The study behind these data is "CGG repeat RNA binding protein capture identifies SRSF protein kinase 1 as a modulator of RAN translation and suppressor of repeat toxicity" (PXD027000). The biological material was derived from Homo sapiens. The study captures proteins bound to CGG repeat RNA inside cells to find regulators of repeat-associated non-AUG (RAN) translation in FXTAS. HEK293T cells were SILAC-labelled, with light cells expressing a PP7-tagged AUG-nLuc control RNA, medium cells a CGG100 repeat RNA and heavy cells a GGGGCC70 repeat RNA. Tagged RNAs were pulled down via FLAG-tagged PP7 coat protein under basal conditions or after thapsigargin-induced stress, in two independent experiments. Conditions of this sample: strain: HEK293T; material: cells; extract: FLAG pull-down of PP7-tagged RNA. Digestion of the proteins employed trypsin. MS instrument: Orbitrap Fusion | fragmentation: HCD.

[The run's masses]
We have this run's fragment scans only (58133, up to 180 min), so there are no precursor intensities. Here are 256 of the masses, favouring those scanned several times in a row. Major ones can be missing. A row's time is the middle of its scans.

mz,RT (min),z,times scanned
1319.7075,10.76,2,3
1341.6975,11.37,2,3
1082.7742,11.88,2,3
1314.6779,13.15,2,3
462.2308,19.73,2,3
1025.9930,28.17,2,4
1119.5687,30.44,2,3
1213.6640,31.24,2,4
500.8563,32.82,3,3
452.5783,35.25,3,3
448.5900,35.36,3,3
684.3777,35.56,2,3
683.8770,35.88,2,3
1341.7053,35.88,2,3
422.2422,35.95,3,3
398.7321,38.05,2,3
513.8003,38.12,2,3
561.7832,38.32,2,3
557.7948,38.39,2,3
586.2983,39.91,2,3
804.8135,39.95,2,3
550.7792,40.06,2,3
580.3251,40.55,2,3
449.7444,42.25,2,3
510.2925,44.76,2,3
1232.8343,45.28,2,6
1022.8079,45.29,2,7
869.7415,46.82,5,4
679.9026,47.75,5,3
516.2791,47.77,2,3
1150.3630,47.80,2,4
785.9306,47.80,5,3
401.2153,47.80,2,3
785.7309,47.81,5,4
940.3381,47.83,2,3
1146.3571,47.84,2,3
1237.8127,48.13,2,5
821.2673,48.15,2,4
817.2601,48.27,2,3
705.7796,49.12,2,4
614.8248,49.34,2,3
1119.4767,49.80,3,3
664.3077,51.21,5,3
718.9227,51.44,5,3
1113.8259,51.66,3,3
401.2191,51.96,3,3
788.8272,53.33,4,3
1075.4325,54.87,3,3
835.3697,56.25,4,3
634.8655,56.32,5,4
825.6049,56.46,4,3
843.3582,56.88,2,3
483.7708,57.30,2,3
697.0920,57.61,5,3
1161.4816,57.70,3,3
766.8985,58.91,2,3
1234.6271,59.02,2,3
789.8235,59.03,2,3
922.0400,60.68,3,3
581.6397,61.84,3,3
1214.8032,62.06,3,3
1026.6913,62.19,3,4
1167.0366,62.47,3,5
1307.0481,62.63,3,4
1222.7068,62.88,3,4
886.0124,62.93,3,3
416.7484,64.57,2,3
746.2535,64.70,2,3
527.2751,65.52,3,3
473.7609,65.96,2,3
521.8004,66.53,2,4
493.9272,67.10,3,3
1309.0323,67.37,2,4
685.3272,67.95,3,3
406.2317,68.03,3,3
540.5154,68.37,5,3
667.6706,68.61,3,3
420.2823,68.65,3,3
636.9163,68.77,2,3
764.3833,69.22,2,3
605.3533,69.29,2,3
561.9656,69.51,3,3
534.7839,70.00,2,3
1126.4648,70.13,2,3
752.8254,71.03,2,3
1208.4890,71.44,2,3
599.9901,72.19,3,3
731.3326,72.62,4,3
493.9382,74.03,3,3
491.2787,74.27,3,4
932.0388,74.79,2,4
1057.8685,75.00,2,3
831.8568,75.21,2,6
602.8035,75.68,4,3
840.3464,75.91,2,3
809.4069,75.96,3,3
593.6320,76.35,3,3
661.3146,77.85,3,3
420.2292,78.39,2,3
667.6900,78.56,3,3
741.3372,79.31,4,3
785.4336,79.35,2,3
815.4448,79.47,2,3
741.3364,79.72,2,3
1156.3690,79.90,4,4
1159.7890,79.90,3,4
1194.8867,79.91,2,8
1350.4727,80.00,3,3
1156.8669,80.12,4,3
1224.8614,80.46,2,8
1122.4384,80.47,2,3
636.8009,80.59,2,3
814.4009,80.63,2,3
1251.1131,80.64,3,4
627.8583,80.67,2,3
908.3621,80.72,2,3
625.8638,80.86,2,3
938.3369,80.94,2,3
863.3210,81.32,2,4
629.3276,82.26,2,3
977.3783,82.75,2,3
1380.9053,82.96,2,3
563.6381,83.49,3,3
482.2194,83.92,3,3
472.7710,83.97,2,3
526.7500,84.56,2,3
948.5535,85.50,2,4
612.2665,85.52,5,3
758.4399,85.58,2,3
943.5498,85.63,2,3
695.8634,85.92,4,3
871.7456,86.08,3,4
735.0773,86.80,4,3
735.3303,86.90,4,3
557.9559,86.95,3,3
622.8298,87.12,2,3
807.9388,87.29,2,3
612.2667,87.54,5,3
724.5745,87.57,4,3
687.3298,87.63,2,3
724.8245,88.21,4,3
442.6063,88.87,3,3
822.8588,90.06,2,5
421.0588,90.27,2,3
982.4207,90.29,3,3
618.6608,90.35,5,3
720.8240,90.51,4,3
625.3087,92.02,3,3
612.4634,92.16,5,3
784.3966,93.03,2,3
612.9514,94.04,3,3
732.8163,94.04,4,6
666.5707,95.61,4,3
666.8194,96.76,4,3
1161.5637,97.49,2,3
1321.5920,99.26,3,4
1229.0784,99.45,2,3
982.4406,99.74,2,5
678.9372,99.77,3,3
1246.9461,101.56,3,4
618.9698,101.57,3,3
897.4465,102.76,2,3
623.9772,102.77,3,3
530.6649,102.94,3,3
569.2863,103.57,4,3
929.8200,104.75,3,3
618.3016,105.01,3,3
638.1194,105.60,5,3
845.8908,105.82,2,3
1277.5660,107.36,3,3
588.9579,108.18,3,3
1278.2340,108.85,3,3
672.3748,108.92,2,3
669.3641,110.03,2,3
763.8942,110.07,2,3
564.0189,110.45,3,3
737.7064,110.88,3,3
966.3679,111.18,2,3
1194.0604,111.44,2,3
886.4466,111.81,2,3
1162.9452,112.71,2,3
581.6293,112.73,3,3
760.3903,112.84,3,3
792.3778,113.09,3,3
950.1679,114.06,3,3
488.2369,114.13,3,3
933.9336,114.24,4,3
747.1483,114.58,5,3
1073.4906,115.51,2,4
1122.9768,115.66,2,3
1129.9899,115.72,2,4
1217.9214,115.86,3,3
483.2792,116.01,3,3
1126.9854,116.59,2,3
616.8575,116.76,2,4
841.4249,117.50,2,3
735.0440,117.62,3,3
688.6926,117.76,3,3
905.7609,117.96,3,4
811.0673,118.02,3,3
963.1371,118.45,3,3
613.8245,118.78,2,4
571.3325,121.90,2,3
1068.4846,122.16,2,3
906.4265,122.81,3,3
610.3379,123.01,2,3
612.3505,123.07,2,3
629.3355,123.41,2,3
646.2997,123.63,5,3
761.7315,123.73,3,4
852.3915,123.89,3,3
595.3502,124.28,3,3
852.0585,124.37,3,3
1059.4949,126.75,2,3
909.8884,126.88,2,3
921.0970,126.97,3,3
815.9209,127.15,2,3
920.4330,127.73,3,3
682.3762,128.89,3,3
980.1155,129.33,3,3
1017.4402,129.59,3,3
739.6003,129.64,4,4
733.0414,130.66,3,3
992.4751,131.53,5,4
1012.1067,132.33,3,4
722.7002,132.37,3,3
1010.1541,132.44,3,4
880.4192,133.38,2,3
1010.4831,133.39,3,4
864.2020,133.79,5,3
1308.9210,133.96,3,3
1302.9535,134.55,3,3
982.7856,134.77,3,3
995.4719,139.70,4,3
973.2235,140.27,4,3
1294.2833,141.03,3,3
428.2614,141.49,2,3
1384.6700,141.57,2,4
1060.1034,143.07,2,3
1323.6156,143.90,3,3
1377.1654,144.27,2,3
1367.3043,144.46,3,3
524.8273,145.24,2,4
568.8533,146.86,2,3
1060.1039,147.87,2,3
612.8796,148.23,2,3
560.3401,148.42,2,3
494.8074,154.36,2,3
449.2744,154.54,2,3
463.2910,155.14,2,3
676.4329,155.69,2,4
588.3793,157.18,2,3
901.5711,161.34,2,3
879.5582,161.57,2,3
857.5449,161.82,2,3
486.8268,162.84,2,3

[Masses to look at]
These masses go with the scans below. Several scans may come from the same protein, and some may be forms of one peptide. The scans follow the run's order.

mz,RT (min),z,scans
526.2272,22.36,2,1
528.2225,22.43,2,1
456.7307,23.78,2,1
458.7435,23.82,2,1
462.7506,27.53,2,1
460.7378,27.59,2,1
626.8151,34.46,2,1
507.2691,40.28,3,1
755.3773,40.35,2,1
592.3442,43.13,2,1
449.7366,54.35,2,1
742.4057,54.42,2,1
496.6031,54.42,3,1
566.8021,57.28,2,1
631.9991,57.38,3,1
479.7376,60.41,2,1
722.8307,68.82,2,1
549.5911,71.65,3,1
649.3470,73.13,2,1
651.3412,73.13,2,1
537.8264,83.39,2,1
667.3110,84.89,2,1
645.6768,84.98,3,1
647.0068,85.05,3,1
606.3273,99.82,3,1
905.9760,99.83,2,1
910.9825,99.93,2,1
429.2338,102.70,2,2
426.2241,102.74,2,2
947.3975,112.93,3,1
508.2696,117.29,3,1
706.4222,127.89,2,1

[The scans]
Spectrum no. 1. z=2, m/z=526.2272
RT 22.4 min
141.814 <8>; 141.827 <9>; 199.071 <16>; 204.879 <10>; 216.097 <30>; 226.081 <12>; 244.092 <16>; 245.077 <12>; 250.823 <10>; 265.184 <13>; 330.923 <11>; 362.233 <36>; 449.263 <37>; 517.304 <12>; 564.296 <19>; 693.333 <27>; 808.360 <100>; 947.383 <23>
Interpreted peaks: 265.184 (y2); 362.233 (y3); 449.263 (y4); 564.296 (y5); 693.333 (y6); 808.360 (y7); 244.092 (b2); 226.081 (b2-H2O); 216.097 (a2); 245.077 (internal-ED)
Peptide candidates:
- NEDEDSPNK(+4.03) (confidence 99%)
Protein: Large ribosomal subunit protein eL31 (RPL31, P62899)

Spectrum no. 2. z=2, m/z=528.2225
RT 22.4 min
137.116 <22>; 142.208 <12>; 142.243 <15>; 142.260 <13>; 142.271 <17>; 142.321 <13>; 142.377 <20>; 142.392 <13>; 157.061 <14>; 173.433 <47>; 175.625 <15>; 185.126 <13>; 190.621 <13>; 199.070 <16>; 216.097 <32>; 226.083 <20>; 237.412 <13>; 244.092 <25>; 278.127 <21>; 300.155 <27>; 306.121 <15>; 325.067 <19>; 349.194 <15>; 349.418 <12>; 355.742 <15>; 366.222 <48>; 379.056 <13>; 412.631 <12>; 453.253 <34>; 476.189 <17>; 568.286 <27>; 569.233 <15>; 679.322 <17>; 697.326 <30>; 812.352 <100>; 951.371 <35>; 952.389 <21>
Compared with scan 1, this peptide measures about 3.99 Da heavier. The peaks in common include scan 1's b2. Shifted by that mass: scan 1's y3 to 366.222, y4 to 453.253, y5 to 568.286, y6 to 697.326, y7 to 812.352.
Interpreted peaks: 366.222 (y3); 453.253 (y4); 568.286 (y5); 697.326 (y6); 812.352 (y7); 244.092 (b2); 137.116 (y1-H2O); 349.194 (y3-NH3); 679.322 (y6-H2O); 226.083 (b2-H2O); 216.097 (a2)
Peptide candidates:
- NEDEDSPNK(+8.01) (confidence 99%)
Protein: Large ribosomal subunit protein eL31 (RPL31, P62899)

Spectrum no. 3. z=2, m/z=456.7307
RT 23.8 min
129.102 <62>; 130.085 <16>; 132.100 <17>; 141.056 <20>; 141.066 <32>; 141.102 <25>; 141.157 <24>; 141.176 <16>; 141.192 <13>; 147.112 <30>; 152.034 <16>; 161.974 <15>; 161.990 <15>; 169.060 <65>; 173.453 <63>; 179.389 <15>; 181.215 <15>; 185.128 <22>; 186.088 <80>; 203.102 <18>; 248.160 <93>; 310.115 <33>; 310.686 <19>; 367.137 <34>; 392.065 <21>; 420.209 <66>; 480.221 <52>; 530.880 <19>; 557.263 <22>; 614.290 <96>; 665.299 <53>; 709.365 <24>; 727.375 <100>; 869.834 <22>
Interpreted peaks: 147.112 (y1); 248.160 (y2); 420.209 (y4); 557.263 (y5); 614.290 (y6); 727.375 (y7); 186.088 (b2); 665.299 (b7); 129.102 (y1-H2O); 130.085 (y1-NH3); 709.365 (y7-H2O); 169.060 (b2-NH3); 310.115 (internal-HGD); 367.137 (internal-GHGD)
Peptide candidates:
- GQLGHGDTK (confidence 99%)
Protein: Protein RCC2 (RCC2, Q9P258)

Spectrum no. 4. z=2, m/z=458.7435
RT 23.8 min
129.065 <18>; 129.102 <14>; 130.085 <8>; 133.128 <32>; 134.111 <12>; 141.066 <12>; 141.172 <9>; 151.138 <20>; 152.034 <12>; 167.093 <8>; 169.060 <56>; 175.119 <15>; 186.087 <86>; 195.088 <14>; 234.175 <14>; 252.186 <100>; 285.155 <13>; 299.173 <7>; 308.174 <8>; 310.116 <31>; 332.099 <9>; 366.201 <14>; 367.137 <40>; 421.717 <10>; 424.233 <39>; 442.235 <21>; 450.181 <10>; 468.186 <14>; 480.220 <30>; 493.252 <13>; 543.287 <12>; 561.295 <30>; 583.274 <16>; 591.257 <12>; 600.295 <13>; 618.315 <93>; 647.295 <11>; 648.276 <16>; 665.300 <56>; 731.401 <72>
Compared with scan 3, the neutral mass is about 4.03 Da heavier. The peaks in common include scan 3's b2 and b7. Shifted by that mass: scan 3's y1 to 151.138, y2 to 252.186, y4 to 424.233, y5 to 561.295, y6 to 618.315.
Interpreted peaks: 151.138 (y1); 252.186 (y2); 424.233 (y4); 561.295 (y5); 618.315 (y6); 731.401 (y7); 366.201 (y7^2+); 186.087 (b2); 299.173 (b3); 493.252 (b5); 665.300 (b7); 133.128 (y1-H2O); 134.111 (y1-NH3); 234.175 (y2-H2O); 543.287 (y5-H2O); 600.295 (y6-H2O); 421.717 (y8-NH3^2+); 169.060 (b2-NH3); 647.295 (b7-H2O); 648.276 (b7-NH3); 167.093 (internal-GH-CO); 195.088 (internal-GH); 308.174 (internal-LGH); 310.116 (internal-HGD); 367.137 (internal-GHGD)
Peptide candidates:
- GQLGHGDTK(+4.03) (confidence 99%)
Protein: Protein RCC2 (RCC2, Q9P258)

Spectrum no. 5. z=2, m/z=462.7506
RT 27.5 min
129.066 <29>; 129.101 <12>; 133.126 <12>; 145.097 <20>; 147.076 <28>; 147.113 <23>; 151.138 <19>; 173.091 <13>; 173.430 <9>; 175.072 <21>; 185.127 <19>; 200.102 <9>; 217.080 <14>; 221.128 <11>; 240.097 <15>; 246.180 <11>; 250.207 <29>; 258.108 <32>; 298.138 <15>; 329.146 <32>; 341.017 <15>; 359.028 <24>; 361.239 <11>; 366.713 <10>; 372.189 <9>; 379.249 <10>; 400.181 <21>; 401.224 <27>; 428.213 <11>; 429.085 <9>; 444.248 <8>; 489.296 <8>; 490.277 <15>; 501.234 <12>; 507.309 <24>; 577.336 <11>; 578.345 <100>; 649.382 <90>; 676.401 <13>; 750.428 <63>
Interpreted peaks: 151.138 (y1); 250.207 (y2); 379.249 (y3); 507.309 (y4); 578.345 (y5); 649.382 (y6); 750.428 (y7); 175.072 (b2); 133.126 (y1-H2O); 361.239 (y3-H2O); 489.296 (y4-H2O); 490.277 (y4-NH3); 366.713 (y7-H2O^2+); 258.108 (b3-H2O); 329.146 (b4-H2O); 400.181 (b5-H2O); 147.076 (a2); 145.097 (internal-TA-CO); 173.091 (internal-TA); 200.102 (internal-AQ); 372.189 (internal-TAAQ); 428.213 (internal-AQEV)
Peptide candidates:
- SSTAAQEVK(+4.03) (confidence 99%)
Protein: Protein RCC2 (RCC2, Q9P258)

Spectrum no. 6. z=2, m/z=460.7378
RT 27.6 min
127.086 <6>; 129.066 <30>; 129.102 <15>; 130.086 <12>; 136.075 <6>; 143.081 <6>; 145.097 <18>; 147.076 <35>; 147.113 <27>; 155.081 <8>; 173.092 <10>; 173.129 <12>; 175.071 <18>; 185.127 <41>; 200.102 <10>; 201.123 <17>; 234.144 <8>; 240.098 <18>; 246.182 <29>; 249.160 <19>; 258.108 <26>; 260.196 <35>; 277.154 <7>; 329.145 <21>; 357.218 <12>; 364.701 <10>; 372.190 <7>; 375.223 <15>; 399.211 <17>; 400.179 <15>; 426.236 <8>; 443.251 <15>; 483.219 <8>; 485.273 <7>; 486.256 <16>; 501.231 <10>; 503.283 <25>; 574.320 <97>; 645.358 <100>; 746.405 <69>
Compared with scan 5, the neutral mass is about 4.03 Da lighter. Recurring here: that scan's b2. Shifted by that mass: that scan's y1 to 147.113, y2 to 246.182, y3 to 375.223, y4 to 503.283, y5 to 574.320.
Interpreted peaks: 147.113 (y1); 246.182 (y2); 375.223 (y3); 503.283 (y4); 574.320 (y5); 645.358 (y6); 746.405 (y7); 175.071 (b2); 129.102 (y1-H2O); 130.086 (y1-NH3); 485.273 (y4-H2O); 486.256 (y4-NH3); 364.701 (y7-H2O^2+); 258.108 (b3-H2O); 329.145 (b4-H2O); 400.179 (b5-H2O); 147.076 (a2); 143.081 (internal-AA); 145.097 (internal-TA-CO); 155.081 (internal-TA-H2O); 173.092 (internal-TA); 200.102 (internal-AQ); 372.190 (internal-TAAQ)
Peptide candidates:
- SSTAAQEVK (confidence 99%)
Protein: Protein RCC2 (RCC2, Q9P258)

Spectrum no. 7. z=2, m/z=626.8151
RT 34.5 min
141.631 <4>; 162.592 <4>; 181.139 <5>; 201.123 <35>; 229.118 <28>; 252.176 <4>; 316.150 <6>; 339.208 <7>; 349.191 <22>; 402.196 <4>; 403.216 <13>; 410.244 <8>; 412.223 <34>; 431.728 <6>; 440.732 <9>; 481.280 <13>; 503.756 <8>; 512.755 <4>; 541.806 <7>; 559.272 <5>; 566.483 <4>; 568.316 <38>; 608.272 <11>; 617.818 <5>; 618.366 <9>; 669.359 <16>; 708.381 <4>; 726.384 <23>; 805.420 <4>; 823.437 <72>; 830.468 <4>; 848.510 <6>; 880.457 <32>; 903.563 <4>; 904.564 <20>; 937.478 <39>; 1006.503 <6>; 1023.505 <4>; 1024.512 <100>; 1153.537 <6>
Interpreted peaks: 181.139 (y1); 252.176 (y2); 339.208 (y3); 410.244 (y4); 481.280 (y5); 568.316 (y6); 669.359 (y7); 726.384 (y8); 823.437 (y9); 412.223 (y9^2+); 880.457 (y10); 440.732 (y10^2+); 937.478 (y11); 1024.512 (y12); 512.755 (y12^2+); 229.118 (b2); 316.150 (b3); 805.420 (y9-H2O); 403.216 (y9-H2O^2+); 431.728 (y10-H2O^2+); 1006.503 (y12-H2O); 503.756 (y12-H2O^2+); 201.123 (a2)
Peptide candidates:
- VESGGPGTSAASAR(+6.02) (confidence 99%)
Protein: Multiple myeloma tumor-associated protein 2 (MMTAG2, Q9BU76)

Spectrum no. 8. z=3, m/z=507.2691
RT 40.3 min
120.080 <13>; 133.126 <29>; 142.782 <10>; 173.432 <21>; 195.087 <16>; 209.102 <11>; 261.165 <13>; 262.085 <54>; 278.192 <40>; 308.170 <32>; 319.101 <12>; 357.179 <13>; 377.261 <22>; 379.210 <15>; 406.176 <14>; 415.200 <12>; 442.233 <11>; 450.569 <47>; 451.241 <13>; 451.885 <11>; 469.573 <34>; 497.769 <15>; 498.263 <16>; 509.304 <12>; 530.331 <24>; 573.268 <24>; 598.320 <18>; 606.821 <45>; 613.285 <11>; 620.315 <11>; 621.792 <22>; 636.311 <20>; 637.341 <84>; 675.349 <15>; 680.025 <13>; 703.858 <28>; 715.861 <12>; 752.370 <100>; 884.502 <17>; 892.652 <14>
Interpreted peaks: 278.192 (y2); 377.261 (y3); 637.341 (y5); 752.370 (y6); 884.502 (y7); 606.821 (y10^2+); 675.349 (y11^2+); 450.569 (y11^3+); 703.858 (y12^2+); 469.573 (y12^3+); 308.170 (b3); 379.210 (b4); 636.311 (b6); 442.233 (b8^2+); 261.165 (y2-NH3); 620.315 (y5-NH3); 497.769 (y8-H2O^2+); 498.263 (y8-NH3^2+); 195.087 (internal-GH); 209.102 (internal-HA)
Peptide candidates:
- LGHAEQK(+4.03)DEMVPR(+6.02) (confidence 99%)
Protein: Protein RCC2 (RCC2, Q9P258)

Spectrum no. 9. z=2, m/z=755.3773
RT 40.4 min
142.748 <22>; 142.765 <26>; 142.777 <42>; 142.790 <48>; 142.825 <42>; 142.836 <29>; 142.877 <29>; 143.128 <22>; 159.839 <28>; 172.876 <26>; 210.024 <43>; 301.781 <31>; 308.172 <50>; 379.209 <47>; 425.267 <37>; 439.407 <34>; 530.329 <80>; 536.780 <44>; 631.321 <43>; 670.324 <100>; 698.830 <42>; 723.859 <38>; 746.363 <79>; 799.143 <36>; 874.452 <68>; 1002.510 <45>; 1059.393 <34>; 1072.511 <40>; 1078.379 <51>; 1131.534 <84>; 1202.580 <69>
Compared with scan 8, the neutral mass is about 10.05 Da lighter. Shared peaks include that scan's b3 and b4. Moved by the same mass, divided by the ion's charge: scan 8's y7 to 874.452, y11^2+ to 670.324, y12^2+ to 698.830.
Interpreted peaks: 631.321 (y5); 746.363 (y6); 874.452 (y7); 1002.510 (y8); 1131.534 (y9); 1202.580 (y10); 670.324 (y11^2+); 698.830 (y12^2+); 308.172 (b3); 379.209 (b4)
Peptide candidates:
- LGHAEQKDEMVPR (confidence 99%)
Protein: Protein RCC2 (RCC2, Q9P258)

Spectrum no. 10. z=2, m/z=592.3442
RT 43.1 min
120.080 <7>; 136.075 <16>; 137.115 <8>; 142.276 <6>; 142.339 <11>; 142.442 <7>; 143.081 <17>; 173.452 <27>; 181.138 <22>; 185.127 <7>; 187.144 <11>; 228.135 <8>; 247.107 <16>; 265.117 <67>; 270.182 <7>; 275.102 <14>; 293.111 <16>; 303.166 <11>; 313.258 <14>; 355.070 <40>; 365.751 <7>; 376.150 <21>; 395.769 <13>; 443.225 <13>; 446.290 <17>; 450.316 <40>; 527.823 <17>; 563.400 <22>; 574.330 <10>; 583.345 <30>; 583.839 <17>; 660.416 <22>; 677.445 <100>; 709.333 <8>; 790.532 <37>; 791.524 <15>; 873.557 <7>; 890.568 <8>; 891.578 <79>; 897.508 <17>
Interpreted peaks: 181.138 (y1); 313.258 (y2); 450.316 (y3); 563.400 (y4); 677.445 (y5); 790.532 (y6); 395.769 (y6^2+); 891.578 (y7); 446.290 (y7^2+); 527.823 (y8^2+); 293.111 (b2); 660.416 (y5-NH3); 873.557 (y7-H2O); 275.102 (b2-H2O); 376.150 (b3-H2O); 265.117 (a2); 583.345 (precursor-H2O^2+); 583.839 (precursor-NH3^2+); 228.135 (internal-IN); 136.075 (immonium Y)
Peptide candidates:
- EYTINIHK(+4.03)R(+6.02) (confidence 99%)
Protein: Large ribosomal subunit protein eL31 (RPL31, P62899)

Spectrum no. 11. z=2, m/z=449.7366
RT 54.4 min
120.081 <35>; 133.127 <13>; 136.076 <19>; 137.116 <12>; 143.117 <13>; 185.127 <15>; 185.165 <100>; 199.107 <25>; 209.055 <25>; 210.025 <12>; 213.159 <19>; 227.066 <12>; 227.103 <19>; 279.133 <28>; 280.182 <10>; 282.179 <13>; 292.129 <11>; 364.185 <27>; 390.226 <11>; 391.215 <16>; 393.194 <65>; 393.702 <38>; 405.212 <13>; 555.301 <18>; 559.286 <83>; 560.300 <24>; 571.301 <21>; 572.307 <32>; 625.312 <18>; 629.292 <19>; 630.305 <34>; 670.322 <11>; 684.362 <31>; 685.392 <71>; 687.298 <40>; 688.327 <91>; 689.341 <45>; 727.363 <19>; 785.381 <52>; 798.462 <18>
Interpreted peaks: 185.127 (y1); 282.179 (y2); 559.286 (y4); 688.327 (y5); 785.381 (y6); 393.194 (y6^2+); 670.322 (y5-H2O); 136.076 (immonium Y)
Peptide candidates:
- LPEYNPR(+10.01) (confidence 99%)
Protein: Protein RCC2 (RCC2, Q9P258)

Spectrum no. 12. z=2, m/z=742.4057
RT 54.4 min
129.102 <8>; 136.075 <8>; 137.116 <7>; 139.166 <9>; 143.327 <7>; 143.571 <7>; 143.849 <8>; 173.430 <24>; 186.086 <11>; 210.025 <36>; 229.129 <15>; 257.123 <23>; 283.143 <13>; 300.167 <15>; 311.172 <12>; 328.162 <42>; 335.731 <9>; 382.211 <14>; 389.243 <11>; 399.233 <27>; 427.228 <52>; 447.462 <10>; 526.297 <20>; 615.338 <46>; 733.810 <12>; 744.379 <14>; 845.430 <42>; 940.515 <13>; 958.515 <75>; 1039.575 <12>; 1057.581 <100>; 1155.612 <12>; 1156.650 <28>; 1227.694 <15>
Interpreted peaks: 389.243 (y3); 615.338 (y5); 744.379 (y6); 845.430 (y7); 958.515 (y8); 1057.581 (y9); 1156.650 (y10); 1227.694 (y11); 186.086 (b3); 257.123 (b4); 328.162 (b5); 427.228 (b6); 526.297 (b7); 1039.575 (y9-H2O); 229.129 (a4); 300.167 (a5); 399.233 (a6)
Peptide candidates:
- AGGAAVVITEPEHTK(+4.03) (confidence 99%)
Protein: Protein RCC2 (RCC2, Q9P258)

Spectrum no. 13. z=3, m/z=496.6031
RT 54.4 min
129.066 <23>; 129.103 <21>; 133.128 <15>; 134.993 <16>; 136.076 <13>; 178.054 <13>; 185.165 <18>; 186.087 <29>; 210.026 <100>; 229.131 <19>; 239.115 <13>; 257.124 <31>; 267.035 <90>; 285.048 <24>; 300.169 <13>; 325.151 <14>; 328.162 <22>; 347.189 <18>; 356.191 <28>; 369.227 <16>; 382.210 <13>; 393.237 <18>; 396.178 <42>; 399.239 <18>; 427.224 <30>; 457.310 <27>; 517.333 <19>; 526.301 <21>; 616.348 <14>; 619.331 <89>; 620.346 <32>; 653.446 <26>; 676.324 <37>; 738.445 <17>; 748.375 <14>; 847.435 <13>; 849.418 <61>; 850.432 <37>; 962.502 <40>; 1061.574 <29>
Against scan 12, this peptide measures about 3.99 Da heavier. The peaks in common include that scan's b3, b4, b5, b6 and b7. Shifted by that mass: scan 12's y3 to 393.237, y5 to 619.331, y6 to 748.375, y7 to 849.418, y8 to 962.502.
Interpreted peaks: 393.237 (y3); 619.331 (y5); 748.375 (y6); 849.418 (y7); 962.502 (y8); 1061.574 (y9); 616.348 (y11^2+); 129.066 (b2); 186.087 (b3); 257.124 (b4); 328.162 (b5); 427.224 (b6); 526.301 (b7); 239.115 (b4-H2O); 229.131 (a4); 300.169 (a5); 399.239 (a6)
Peptide candidates:
- AGGAAVVITEPEHTK(+8.01) (confidence 99%)
Protein: Protein RCC2 (RCC2, Q9P258)

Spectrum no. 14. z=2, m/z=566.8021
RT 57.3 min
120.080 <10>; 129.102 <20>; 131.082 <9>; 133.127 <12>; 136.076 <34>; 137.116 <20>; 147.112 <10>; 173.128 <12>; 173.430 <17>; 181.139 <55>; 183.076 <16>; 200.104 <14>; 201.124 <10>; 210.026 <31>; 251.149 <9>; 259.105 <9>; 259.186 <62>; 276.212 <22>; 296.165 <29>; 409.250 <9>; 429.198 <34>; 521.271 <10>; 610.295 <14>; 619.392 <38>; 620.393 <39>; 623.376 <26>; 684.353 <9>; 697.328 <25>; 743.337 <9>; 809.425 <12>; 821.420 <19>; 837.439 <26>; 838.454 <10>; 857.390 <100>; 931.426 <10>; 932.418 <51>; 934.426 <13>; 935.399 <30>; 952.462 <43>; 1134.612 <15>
Interpreted peaks: 181.139 (y1); 296.165 (y2); 857.390 (y7); 429.198 (y7^2+); 276.212 (b2); 837.439 (b7); 952.462 (b8); 259.186 (b2-NH3); 120.080 (immonium F)
Peptide candidates:
- LR(+6.02)PGFMEDR(+6.02) (confidence 45%)
- something else (confidence 55%)
Protein: DBIRD complex subunit ZNF326 (ZNF326, Q5BKZ1), if the peptide is right

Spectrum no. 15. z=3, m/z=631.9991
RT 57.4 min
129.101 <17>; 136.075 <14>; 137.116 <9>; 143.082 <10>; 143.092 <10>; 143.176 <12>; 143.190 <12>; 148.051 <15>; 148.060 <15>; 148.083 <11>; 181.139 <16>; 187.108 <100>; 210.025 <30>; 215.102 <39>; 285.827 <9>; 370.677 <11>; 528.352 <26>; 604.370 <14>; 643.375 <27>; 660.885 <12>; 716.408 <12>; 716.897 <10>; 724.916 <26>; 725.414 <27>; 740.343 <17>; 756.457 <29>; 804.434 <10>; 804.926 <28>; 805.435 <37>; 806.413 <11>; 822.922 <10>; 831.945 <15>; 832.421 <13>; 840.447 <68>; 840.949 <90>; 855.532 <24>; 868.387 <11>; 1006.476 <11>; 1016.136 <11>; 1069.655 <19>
Interpreted peaks: 181.139 (y1); 528.352 (y4); 643.375 (y5); 756.457 (y6); 855.532 (y7); 1069.655 (y9); 660.885 (y11^2+); 724.916 (y13^2+); 804.926 (y14^2+); 840.447 (y15^2+); 215.102 (b2); 716.408 (y13-NH3^2+); 831.945 (y15-NH3^2+); 187.108 (a2); 725.414 (y13^2+ 13C); 840.949 (y15^2+ 13C)
Peptide candidates:
- DVAC(+57.02)GANHTLVLDSQK(+4.03)R(+6.02) (confidence 99%)
Protein: Protein RCC2 (RCC2, Q9P258)

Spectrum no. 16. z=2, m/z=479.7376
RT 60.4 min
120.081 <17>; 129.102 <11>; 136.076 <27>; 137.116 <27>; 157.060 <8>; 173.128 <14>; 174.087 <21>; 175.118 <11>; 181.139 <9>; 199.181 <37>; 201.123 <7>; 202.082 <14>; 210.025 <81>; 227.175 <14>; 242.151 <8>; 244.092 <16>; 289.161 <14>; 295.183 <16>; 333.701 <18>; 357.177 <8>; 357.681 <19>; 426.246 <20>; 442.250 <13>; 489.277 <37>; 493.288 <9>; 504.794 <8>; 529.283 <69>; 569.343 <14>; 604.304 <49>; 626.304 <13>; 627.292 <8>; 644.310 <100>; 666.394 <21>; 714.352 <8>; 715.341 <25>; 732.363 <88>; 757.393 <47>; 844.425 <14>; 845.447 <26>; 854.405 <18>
Interpreted peaks: 181.139 (y1); 295.183 (y3); 442.250 (y4); 529.283 (y5); 644.310 (y6); 757.393 (y7); 844.425 (y8); 202.082 (b2); 626.304 (y6-H2O); 174.087 (a2); 120.081 (immonium F)
Peptide candidates:
- NSLDSFGGR(+6.02) (confidence 99%)
Protein: DBIRD complex subunit ZNF326 (ZNF326, Q5BKZ1)

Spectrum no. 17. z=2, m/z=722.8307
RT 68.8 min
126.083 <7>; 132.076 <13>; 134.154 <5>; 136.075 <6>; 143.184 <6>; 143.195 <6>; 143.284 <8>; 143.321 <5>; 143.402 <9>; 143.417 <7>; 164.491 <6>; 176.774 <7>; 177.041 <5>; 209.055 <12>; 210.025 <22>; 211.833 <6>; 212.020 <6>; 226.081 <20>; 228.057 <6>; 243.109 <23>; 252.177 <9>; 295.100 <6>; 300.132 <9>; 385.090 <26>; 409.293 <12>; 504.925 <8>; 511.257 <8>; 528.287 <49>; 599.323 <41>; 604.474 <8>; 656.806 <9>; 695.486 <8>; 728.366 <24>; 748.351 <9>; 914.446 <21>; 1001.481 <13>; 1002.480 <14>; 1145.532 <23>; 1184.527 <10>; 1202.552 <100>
Interpreted peaks: 528.287 (y4); 599.323 (y5); 728.366 (y6); 914.446 (y7); 1001.481 (y8); 1145.532 (y10); 1202.552 (y11); 243.109 (b2); 300.132 (b3); 511.257 (y4-NH3); 656.806 (y12-H2O^2+); 226.081 (b2-NH3); 136.075 (immonium Y); 1002.480 (y8 13C)
Peptide candidates:
- NQGGSSWEAPYSR(+6.02) (confidence 99%)
Protein: DBIRD complex subunit ZNF326 (ZNF326, Q5BKZ1)

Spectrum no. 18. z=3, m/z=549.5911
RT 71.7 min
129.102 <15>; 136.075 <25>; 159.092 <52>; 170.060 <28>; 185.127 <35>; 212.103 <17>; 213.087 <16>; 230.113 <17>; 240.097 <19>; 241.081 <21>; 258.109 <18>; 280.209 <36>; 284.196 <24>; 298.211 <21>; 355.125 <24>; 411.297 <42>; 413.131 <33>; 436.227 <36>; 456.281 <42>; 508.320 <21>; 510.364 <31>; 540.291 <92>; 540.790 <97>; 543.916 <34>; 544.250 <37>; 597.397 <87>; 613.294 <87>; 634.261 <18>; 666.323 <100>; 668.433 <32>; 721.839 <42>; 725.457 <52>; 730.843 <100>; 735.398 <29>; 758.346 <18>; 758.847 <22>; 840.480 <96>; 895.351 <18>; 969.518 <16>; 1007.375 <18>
Interpreted peaks: 185.127 (y1); 436.227 (y3); 735.398 (y5); 666.323 (y10^2+); 730.843 (y11^2+); 721.839 (y11-H2O^2+); 895.351 (b7-NH3); 543.916 (precursor-NH3^3+); 159.092 (immonium W); 544.250 (precursor-NH3^3+ 13C)
Peptide candidates:
- WEAER(+10.01)DDWLHNR(+10.01) (confidence 80%)
- something else (confidence 20%)
Protein: CCAAT/enhancer-binding protein zeta (CEBPZ, Q03701), if the peptide is right

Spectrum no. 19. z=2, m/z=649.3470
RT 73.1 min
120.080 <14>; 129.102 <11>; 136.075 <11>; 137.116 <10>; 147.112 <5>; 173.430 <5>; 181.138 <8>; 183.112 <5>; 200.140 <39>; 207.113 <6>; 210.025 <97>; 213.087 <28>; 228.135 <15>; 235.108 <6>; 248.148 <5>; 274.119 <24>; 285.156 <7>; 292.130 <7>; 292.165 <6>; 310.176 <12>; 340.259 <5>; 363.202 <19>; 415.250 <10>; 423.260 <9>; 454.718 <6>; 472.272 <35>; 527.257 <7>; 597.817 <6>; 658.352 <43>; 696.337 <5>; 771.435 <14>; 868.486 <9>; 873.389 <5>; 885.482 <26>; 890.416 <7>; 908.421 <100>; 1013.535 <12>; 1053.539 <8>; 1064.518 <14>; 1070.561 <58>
Interpreted peaks: 181.138 (y1); 415.250 (y3); 472.272 (y4); 658.352 (y5); 771.435 (y6); 885.482 (y7); 1013.535 (y8); 1070.561 (y9); 228.135 (b2); 285.156 (b3); 527.257 (b5); 1053.539 (y9-NH3); 200.140 (a2)
Peptide candidates:
- NLGQNLWGPHR(+6.02) (confidence 99%)
Protein: Protein RCC2 (RCC2, Q9P258)

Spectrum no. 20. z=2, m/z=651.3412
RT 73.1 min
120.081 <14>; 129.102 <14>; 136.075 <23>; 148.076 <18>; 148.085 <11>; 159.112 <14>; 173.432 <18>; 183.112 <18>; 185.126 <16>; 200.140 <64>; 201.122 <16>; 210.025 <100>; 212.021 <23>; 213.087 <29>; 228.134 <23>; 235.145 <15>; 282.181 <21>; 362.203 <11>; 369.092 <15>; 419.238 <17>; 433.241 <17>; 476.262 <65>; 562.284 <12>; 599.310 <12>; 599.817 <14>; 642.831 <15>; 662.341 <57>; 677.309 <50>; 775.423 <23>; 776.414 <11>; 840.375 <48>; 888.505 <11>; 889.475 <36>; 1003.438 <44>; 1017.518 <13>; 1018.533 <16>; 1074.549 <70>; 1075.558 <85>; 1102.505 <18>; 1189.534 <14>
Against scan 19, this peptide measures about 3.99 Da heavier. Recurring here: that scan's b2. Shifted by that mass: scan 19's y1 to 185.126, y3 to 419.238, y4 to 476.262, y5 to 662.341, y6 to 775.423.
Interpreted peaks: 185.126 (y1); 419.238 (y3); 476.262 (y4); 662.341 (y5); 775.423 (y6); 889.475 (y7); 1017.518 (y8); 1074.549 (y9); 228.134 (b2); 200.140 (a2); 642.831 (precursor-NH3^2+); 1075.558 (y9 13C)
Peptide candidates:
- NLGQNLWGPHR(+10.01) (confidence 99%)
Protein: Protein RCC2 (RCC2, Q9P258)

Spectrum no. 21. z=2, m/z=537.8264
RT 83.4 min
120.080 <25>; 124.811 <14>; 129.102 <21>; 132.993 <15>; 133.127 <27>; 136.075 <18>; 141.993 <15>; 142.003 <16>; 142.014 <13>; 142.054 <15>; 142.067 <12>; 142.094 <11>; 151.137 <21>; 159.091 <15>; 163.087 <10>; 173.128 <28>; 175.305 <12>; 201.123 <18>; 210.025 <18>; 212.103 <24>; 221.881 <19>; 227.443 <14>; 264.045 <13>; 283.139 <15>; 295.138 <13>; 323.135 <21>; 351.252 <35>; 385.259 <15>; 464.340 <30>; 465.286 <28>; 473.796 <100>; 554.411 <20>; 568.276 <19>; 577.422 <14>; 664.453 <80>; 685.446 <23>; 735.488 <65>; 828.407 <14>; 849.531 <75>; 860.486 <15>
Interpreted peaks: 151.137 (y1); 351.252 (y3); 464.340 (y4); 577.422 (y5); 664.453 (y6); 735.488 (y7); 849.531 (y8); 473.796 (y9^2+); 133.127 (y1-H2O); 465.286 (y9-NH3^2+); 323.135 (b4-NH3); 173.128 (internal-SI-CO); 201.123 (internal-SI); 212.103 (internal-PN); 283.139 (internal-PNA)
Peptide candidates:
- AGPNASIISLK(+4.03) (confidence 99%)
Protein: RNA cytidine acetyltransferase (NAT10, Q9H0A0)

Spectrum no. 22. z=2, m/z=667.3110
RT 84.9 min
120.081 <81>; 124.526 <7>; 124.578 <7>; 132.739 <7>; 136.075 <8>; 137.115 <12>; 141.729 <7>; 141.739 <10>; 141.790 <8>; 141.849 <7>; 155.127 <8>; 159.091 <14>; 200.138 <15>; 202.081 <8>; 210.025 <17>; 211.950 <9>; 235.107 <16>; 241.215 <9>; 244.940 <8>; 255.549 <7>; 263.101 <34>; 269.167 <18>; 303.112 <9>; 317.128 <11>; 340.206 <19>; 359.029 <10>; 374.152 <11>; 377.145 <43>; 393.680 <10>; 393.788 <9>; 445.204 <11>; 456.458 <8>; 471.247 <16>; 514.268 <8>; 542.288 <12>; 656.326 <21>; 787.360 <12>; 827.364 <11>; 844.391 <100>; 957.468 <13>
Interpreted peaks: 155.127 (y1); 269.167 (y2); 340.206 (y3); 471.247 (y4); 542.288 (y5); 656.326 (y6); 787.360 (y7); 844.391 (y8); 957.468 (y9); 263.101 (b2); 377.145 (b3); 137.115 (y1-H2O); 827.364 (y8-NH3); 235.107 (a2); 303.112 (internal-GMN); 317.128 (internal-MNA); 120.081 (immonium F)
Peptide candidates:
- FDNIGMNAMANK(+8.01) (confidence 99%)
Protein: CCAAT/enhancer-binding protein zeta (CEBPZ, Q03701)

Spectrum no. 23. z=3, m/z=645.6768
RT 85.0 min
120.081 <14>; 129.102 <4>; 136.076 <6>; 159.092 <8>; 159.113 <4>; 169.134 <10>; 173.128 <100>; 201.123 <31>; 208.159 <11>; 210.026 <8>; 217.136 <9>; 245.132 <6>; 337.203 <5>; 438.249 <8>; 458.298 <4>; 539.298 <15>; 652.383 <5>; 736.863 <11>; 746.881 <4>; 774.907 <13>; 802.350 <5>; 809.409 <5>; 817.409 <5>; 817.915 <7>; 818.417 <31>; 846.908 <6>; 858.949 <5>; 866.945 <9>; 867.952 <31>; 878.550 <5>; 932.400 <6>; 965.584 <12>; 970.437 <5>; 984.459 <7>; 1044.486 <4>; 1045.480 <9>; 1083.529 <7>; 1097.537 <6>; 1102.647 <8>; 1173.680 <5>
Interpreted peaks: 208.159 (y2); 337.203 (y3); 438.249 (y4); 539.298 (y5); 652.383 (y6); 878.550 (y8); 965.584 (y9); 1102.647 (y10); 1173.680 (y11); 774.907 (y15^2+); 818.417 (y16^2+); 867.952 (y17^2+); 201.123 (b2); 970.437 (b10); 809.409 (y16-H2O^2+); 858.949 (y17-H2O^2+); 173.128 (a2)
Peptide candidates:
- TVVSGSC(+57.02)AAHSLLITTEGK(+4.03) (confidence 99%)
Protein: Protein RCC2 (RCC2, Q9P258)

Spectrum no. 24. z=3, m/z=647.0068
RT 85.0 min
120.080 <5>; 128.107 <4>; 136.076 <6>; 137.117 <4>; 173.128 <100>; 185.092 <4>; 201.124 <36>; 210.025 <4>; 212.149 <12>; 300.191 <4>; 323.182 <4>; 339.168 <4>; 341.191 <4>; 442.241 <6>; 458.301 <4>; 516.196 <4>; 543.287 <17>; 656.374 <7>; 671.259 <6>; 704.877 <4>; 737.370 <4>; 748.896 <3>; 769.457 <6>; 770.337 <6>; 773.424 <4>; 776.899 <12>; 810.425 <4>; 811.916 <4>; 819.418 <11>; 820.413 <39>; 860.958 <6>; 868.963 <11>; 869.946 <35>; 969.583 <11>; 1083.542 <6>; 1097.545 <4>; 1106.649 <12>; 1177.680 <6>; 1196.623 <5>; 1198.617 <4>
Against scan 23, the neutral mass is about 3.99 Da heavier. The peaks in common include scan 23's b2. Shifted by that mass: that scan's y2 to 212.149, y3 to 341.191, y4 to 442.241, y5 to 543.287, y6 to 656.374.
Interpreted peaks: 212.149 (y2); 341.191 (y3); 442.241 (y4); 543.287 (y5); 656.374 (y6); 769.457 (y7); 969.583 (y9); 1106.649 (y10); 1177.680 (y11); 704.877 (y13^2+); 776.899 (y15^2+); 820.413 (y16^2+); 869.946 (y17^2+); 201.124 (b2); 300.191 (b3); 137.117 (y1-H2O); 323.182 (y3-H2O); 811.916 (y16-NH3^2+); 860.958 (y17-H2O^2+); 173.128 (a2)
Peptide candidates:
- TVVSGSC(+57.02)AAHSLLITTEGK(+8.01) (confidence 99%)
Protein: Protein RCC2 (RCC2, Q9P258)

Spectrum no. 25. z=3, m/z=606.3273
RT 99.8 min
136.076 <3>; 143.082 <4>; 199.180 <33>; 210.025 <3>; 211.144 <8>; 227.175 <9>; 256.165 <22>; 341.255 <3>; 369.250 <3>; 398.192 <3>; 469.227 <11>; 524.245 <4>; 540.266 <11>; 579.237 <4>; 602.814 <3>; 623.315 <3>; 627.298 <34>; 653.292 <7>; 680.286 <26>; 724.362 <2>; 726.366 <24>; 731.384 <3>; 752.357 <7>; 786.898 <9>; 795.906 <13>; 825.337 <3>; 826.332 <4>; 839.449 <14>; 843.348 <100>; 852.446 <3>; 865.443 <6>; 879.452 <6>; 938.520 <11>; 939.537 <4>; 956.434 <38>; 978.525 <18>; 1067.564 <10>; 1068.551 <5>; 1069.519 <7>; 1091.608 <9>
Interpreted peaks: 398.192 (y3); 469.227 (y4); 540.266 (y5); 627.298 (y6); 726.366 (y7); 839.449 (y8); 938.520 (y9); 1067.564 (y10); 602.814 (y11^2+); 731.384 (y14^2+); 795.906 (y15^2+); 852.446 (y16^2+); 227.175 (b2); 879.452 (b8); 978.525 (b9); 1091.608 (b10); 786.898 (y15-H2O^2+); 199.180 (a2); 143.082 (internal-AA)
Peptide candidates:
- LIEGLSHEVIVSAAC(+57.02)GR(+6.02) (confidence 99%)
Protein: Protein RCC2 (RCC2, Q9P258)

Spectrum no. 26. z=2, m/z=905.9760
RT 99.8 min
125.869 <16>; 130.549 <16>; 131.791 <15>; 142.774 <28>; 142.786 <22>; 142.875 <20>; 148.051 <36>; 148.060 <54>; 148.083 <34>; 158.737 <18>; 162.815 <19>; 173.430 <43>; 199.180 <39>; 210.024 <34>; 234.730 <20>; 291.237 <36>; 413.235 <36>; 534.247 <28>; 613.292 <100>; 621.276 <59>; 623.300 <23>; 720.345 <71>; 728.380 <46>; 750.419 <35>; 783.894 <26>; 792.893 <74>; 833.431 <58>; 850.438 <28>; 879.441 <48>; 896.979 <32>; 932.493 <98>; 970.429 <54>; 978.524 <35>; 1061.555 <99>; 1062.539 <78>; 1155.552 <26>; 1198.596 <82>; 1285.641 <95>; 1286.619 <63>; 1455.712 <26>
Against scan 25, this peptide measures about 6.02 Da lighter. The peaks in common include scan 25's b8 and b9. Moved by the same mass: scan 25's y5 to 534.247, y6 to 621.276, y7 to 720.345, y8 to 833.431, y9 to 932.493.
Interpreted peaks: 534.247 (y5); 621.276 (y6); 720.345 (y7); 833.431 (y8); 932.493 (y9); 1061.555 (y10); 1198.596 (y11); 1285.641 (y12); 1455.712 (y14); 728.380 (y14^2+); 792.893 (y15^2+); 413.235 (b4); 750.419 (b7); 879.441 (b8); 978.524 (b9); 783.894 (y15-H2O^2+); 199.180 (a2); 896.979 (precursor-H2O^2+)
Peptide candidates:
- LIEGLSHEVIVSAAC(+57.02)GR (confidence 99%)
Protein: Protein RCC2 (RCC2, Q9P258)

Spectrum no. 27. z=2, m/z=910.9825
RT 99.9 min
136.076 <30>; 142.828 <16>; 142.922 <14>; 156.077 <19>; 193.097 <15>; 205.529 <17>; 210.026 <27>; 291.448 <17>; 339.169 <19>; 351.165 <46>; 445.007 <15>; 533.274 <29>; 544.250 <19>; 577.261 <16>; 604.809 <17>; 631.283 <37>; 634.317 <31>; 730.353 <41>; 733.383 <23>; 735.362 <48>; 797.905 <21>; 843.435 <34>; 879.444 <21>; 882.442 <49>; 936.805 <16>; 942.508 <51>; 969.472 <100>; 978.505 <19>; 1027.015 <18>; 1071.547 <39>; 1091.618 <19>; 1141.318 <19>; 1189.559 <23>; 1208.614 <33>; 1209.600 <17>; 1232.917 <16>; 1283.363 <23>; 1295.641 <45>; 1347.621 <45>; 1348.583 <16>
Against scan 26, this peptide measures about 10.01 Da heavier. Shared peaks include that scan's b8. Moved by the same mass: that scan's y5 to 544.250, y6 to 631.283, y7 to 730.353, y8 to 843.435, y9 to 942.508.
Interpreted peaks: 544.250 (y5); 631.283 (y6); 730.353 (y7); 843.435 (y8); 942.508 (y9); 1071.547 (y10); 1208.614 (y11); 604.809 (y11^2+); 1295.641 (y12); 733.383 (y14^2+); 797.905 (y15^2+); 879.444 (b8); 1091.618 (b10)
Peptide candidates:
- LIEGLSHEVIVSAAC(+57.02)GR(+10.01) (confidence 99%)
Protein: Protein RCC2 (RCC2, Q9P258)

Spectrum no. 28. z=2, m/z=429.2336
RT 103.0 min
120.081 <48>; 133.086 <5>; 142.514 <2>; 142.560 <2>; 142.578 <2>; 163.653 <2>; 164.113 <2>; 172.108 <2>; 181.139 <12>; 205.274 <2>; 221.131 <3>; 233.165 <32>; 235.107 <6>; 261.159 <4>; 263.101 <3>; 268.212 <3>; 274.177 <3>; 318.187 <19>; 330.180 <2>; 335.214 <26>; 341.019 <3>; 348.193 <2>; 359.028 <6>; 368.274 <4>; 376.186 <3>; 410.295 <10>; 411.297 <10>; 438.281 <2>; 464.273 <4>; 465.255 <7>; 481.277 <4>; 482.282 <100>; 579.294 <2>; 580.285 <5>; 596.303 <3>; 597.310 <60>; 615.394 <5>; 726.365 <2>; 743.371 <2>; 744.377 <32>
Interpreted peaks: 181.139 (y1); 335.214 (y3); 482.282 (y4); 597.310 (y5); 744.377 (y6); 261.159 (b2); 376.186 (b3); 164.113 (y1-NH3); 221.131 (y2-NH3); 318.187 (y3-NH3); 464.273 (y4-H2O); 465.255 (y4-NH3); 579.294 (y5-H2O); 580.285 (y5-NH3); 726.365 (y6-H2O); 233.165 (a2); 348.193 (a3); 235.107 (internal-FD-CO); 263.101 (internal-FD); 120.081 (immonium F)
Peptide candidates:
- LFDFPGR(+6.02) (confidence 99%)
Protein: Protein RCC2 (RCC2, Q9P258)

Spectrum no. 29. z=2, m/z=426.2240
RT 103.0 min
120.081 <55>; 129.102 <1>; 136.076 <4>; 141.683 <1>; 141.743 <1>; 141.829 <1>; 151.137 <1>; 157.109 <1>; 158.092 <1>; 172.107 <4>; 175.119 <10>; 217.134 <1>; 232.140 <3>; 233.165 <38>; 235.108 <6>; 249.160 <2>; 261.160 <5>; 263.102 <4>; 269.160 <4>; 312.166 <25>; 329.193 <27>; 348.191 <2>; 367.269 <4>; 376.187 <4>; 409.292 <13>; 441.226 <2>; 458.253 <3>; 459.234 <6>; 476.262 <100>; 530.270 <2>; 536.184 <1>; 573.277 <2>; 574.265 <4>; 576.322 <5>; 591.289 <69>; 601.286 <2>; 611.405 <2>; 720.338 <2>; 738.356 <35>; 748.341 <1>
Compared with scan 28, the neutral mass is about 6.02 Da lighter. Recurring here: that scan's b2 and b3. Shifted by that mass: that scan's y1 to 175.119, y3 to 329.193, y4 to 476.262, y5 to 591.289, y6 to 738.356.
Interpreted peaks: 175.119 (y1); 232.140 (y2); 329.193 (y3); 476.262 (y4); 591.289 (y5); 738.356 (y6); 261.160 (b2); 376.187 (b3); 157.109 (y1-H2O); 158.092 (y1-NH3); 312.166 (y3-NH3); 458.253 (y4-H2O); 459.234 (y4-NH3); 573.277 (y5-H2O); 574.265 (y5-NH3); 233.165 (a2); 348.191 (a3); 235.108 (internal-FD-CO); 263.102 (internal-FD); 120.081 (immonium F)
Peptide candidates:
- LFDFPGR (confidence 99%)
Protein: Protein RCC2 (RCC2, Q9P258)

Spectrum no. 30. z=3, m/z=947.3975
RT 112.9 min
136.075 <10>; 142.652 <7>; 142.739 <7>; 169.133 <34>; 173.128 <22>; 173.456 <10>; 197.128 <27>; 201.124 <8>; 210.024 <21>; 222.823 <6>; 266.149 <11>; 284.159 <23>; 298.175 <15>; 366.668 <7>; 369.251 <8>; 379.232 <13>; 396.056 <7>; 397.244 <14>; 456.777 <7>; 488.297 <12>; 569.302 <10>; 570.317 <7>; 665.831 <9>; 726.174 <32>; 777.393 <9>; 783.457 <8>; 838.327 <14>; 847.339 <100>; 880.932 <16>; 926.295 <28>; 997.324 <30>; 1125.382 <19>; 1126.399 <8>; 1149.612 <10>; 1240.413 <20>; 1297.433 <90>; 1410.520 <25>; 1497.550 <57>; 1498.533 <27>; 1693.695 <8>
Interpreted peaks: none made
Peptide candidates: no confident match

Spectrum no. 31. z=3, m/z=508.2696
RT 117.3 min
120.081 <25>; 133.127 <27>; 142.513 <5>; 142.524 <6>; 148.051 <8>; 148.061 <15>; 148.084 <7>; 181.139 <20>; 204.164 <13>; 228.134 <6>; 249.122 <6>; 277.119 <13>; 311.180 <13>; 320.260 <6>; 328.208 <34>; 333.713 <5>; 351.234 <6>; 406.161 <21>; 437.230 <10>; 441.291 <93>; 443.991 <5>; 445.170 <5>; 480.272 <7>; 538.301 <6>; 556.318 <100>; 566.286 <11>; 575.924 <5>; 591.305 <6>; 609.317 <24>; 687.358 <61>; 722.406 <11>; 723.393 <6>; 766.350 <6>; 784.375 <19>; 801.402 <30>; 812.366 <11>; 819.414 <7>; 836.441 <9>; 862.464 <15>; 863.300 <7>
Interpreted peaks: 181.139 (y1); 328.208 (y2); 441.291 (y3); 556.318 (y4); 687.358 (y5); 801.402 (y6); 204.164 (b2); 351.234 (b3); 480.272 (b4); 609.317 (b5); 722.406 (b6); 836.441 (b7); 311.180 (y2-NH3); 784.375 (y6-NH3); 591.305 (b5-H2O); 819.414 (b7-NH3); 228.134 (internal-LN); 249.122 (internal-FE-CO); 277.119 (internal-FE); 406.161 (internal-FEE); 120.081 (immonium F)
Peptide candidates:
- AK(+4.03)FEELNMDLFR(+6.02) (confidence 99%)
Protein: Endoplasmic reticulum chaperone BiP (HSPA5, P11021)

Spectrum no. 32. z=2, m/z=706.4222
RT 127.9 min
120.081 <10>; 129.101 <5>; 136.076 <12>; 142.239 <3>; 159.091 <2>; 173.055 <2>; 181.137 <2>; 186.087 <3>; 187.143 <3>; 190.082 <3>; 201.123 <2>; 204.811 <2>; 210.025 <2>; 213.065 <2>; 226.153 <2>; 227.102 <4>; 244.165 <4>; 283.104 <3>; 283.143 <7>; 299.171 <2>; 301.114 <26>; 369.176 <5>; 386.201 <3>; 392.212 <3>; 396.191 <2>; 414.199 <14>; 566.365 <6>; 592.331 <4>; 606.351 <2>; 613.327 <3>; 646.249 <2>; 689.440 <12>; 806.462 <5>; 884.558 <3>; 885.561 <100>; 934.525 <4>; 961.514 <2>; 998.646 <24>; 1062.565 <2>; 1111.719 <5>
Interpreted peaks: 181.137 (y1); 689.440 (y6); 885.561 (y8); 998.646 (y9); 1111.719 (y10); 173.055 (b2); 301.114 (b3); 414.199 (b4); 283.104 (b3-H2O); 396.191 (b4-H2O); 386.201 (a4); 186.087 (internal-GQ); 299.171 (internal-GQI)
Peptide candidates:
- DGQILPVPNVVVR(+6.02) (confidence 99%)
Protein: Protein RCC2 (RCC2, Q9P258)

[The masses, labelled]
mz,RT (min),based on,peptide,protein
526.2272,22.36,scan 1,NEDEDSPNK(+4.03),RPL31
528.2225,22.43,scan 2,NEDEDSPNK(+8.01),RPL31
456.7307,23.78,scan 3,GQLGHGDTK,RCC2
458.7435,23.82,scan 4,GQLGHGDTK(+4.03),RCC2
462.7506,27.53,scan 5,SSTAAQEVK(+4.03),RCC2
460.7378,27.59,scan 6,SSTAAQEVK,RCC2
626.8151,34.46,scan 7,VESGGPGTSAASAR(+6.02),MMTAG2
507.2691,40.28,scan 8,LGHAEQK(+4.03)DEMVPR(+6.02),RCC2
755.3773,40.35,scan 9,LGHAEQKDEMVPR,RCC2
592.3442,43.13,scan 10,EYTINIHK(+4.03)R(+6.02),RPL31
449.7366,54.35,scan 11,LPEYNPR(+10.01),RCC2
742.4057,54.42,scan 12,AGGAAVVITEPEHTK(+4.03),RCC2
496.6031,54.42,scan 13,AGGAAVVITEPEHTK(+8.01),RCC2
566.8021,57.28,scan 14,LR(+6.02)PGFMEDR(+6.02) (only a guess),"ZNF326, if the peptide is right"
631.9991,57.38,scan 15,DVAC(+57.02)GANHTLVLDSQK(+4.03)R(+6.02),RCC2
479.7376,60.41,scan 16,NSLDSFGGR(+6.02),ZNF326
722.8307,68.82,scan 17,NQGGSSWEAPYSR(+6.02),ZNF326
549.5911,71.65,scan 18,WEAER(+10.01)DDWLHNR(+10.01) (uncertain),"CEBPZ, if the peptide is right"
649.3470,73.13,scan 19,NLGQNLWGPHR(+6.02),RCC2
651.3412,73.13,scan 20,NLGQNLWGPHR(+10.01),RCC2
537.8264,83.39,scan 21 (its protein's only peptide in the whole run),AGPNASIISLK(+4.03),NAT10 (rests on one peptide)
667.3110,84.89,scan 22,FDNIGMNAMANK(+8.01),CEBPZ
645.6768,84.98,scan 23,TVVSGSC(+57.02)AAHSLLITTEGK(+4.03),RCC2
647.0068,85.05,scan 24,TVVSGSC(+57.02)AAHSLLITTEGK(+8.01),RCC2
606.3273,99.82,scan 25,LIEGLSHEVIVSAAC(+57.02)GR(+6.02),RCC2
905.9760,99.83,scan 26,LIEGLSHEVIVSAAC(+57.02)GR,RCC2
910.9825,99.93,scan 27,LIEGLSHEVIVSAAC(+57.02)GR(+10.01),RCC2
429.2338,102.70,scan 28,LFDFPGR(+6.02),RCC2
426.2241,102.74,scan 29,LFDFPGR,RCC2
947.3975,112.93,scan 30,unassigned,-
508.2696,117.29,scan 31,AK(+4.03)FEELNMDLFR(+6.02),HSPA5
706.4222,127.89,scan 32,DGQILPVPNVVVR(+6.02),RCC2

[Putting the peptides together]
- Scans 1, 2 and 10: 2 peptides of Large ribosomal subunit protein eL31 (RPL31, P62899). These scans cover residues 24-32 and 93-101 of its 125 residues.
- Scans 3, 4, 5, 6, 8, 9, 11, 12, 13, 15, 19, 20, 23, 24, 25, 26, 27, 28, 29 and 32: 11 peptides of Protein RCC2 (RCC2, Q9P258). These scans cover residues 78-92, 131-141, 152-170, 180-188, 195-211, 321-350, 362-374, 378-384, 471-479 and 514-520 of its 522 residues.
- Scans 16 and 17: 2 peptides of DBIRD complex subunit ZNF326 (ZNF326, Q5BKZ1). These scans cover residues 117-138 of its 582 residues. Scan 14 may belong here too.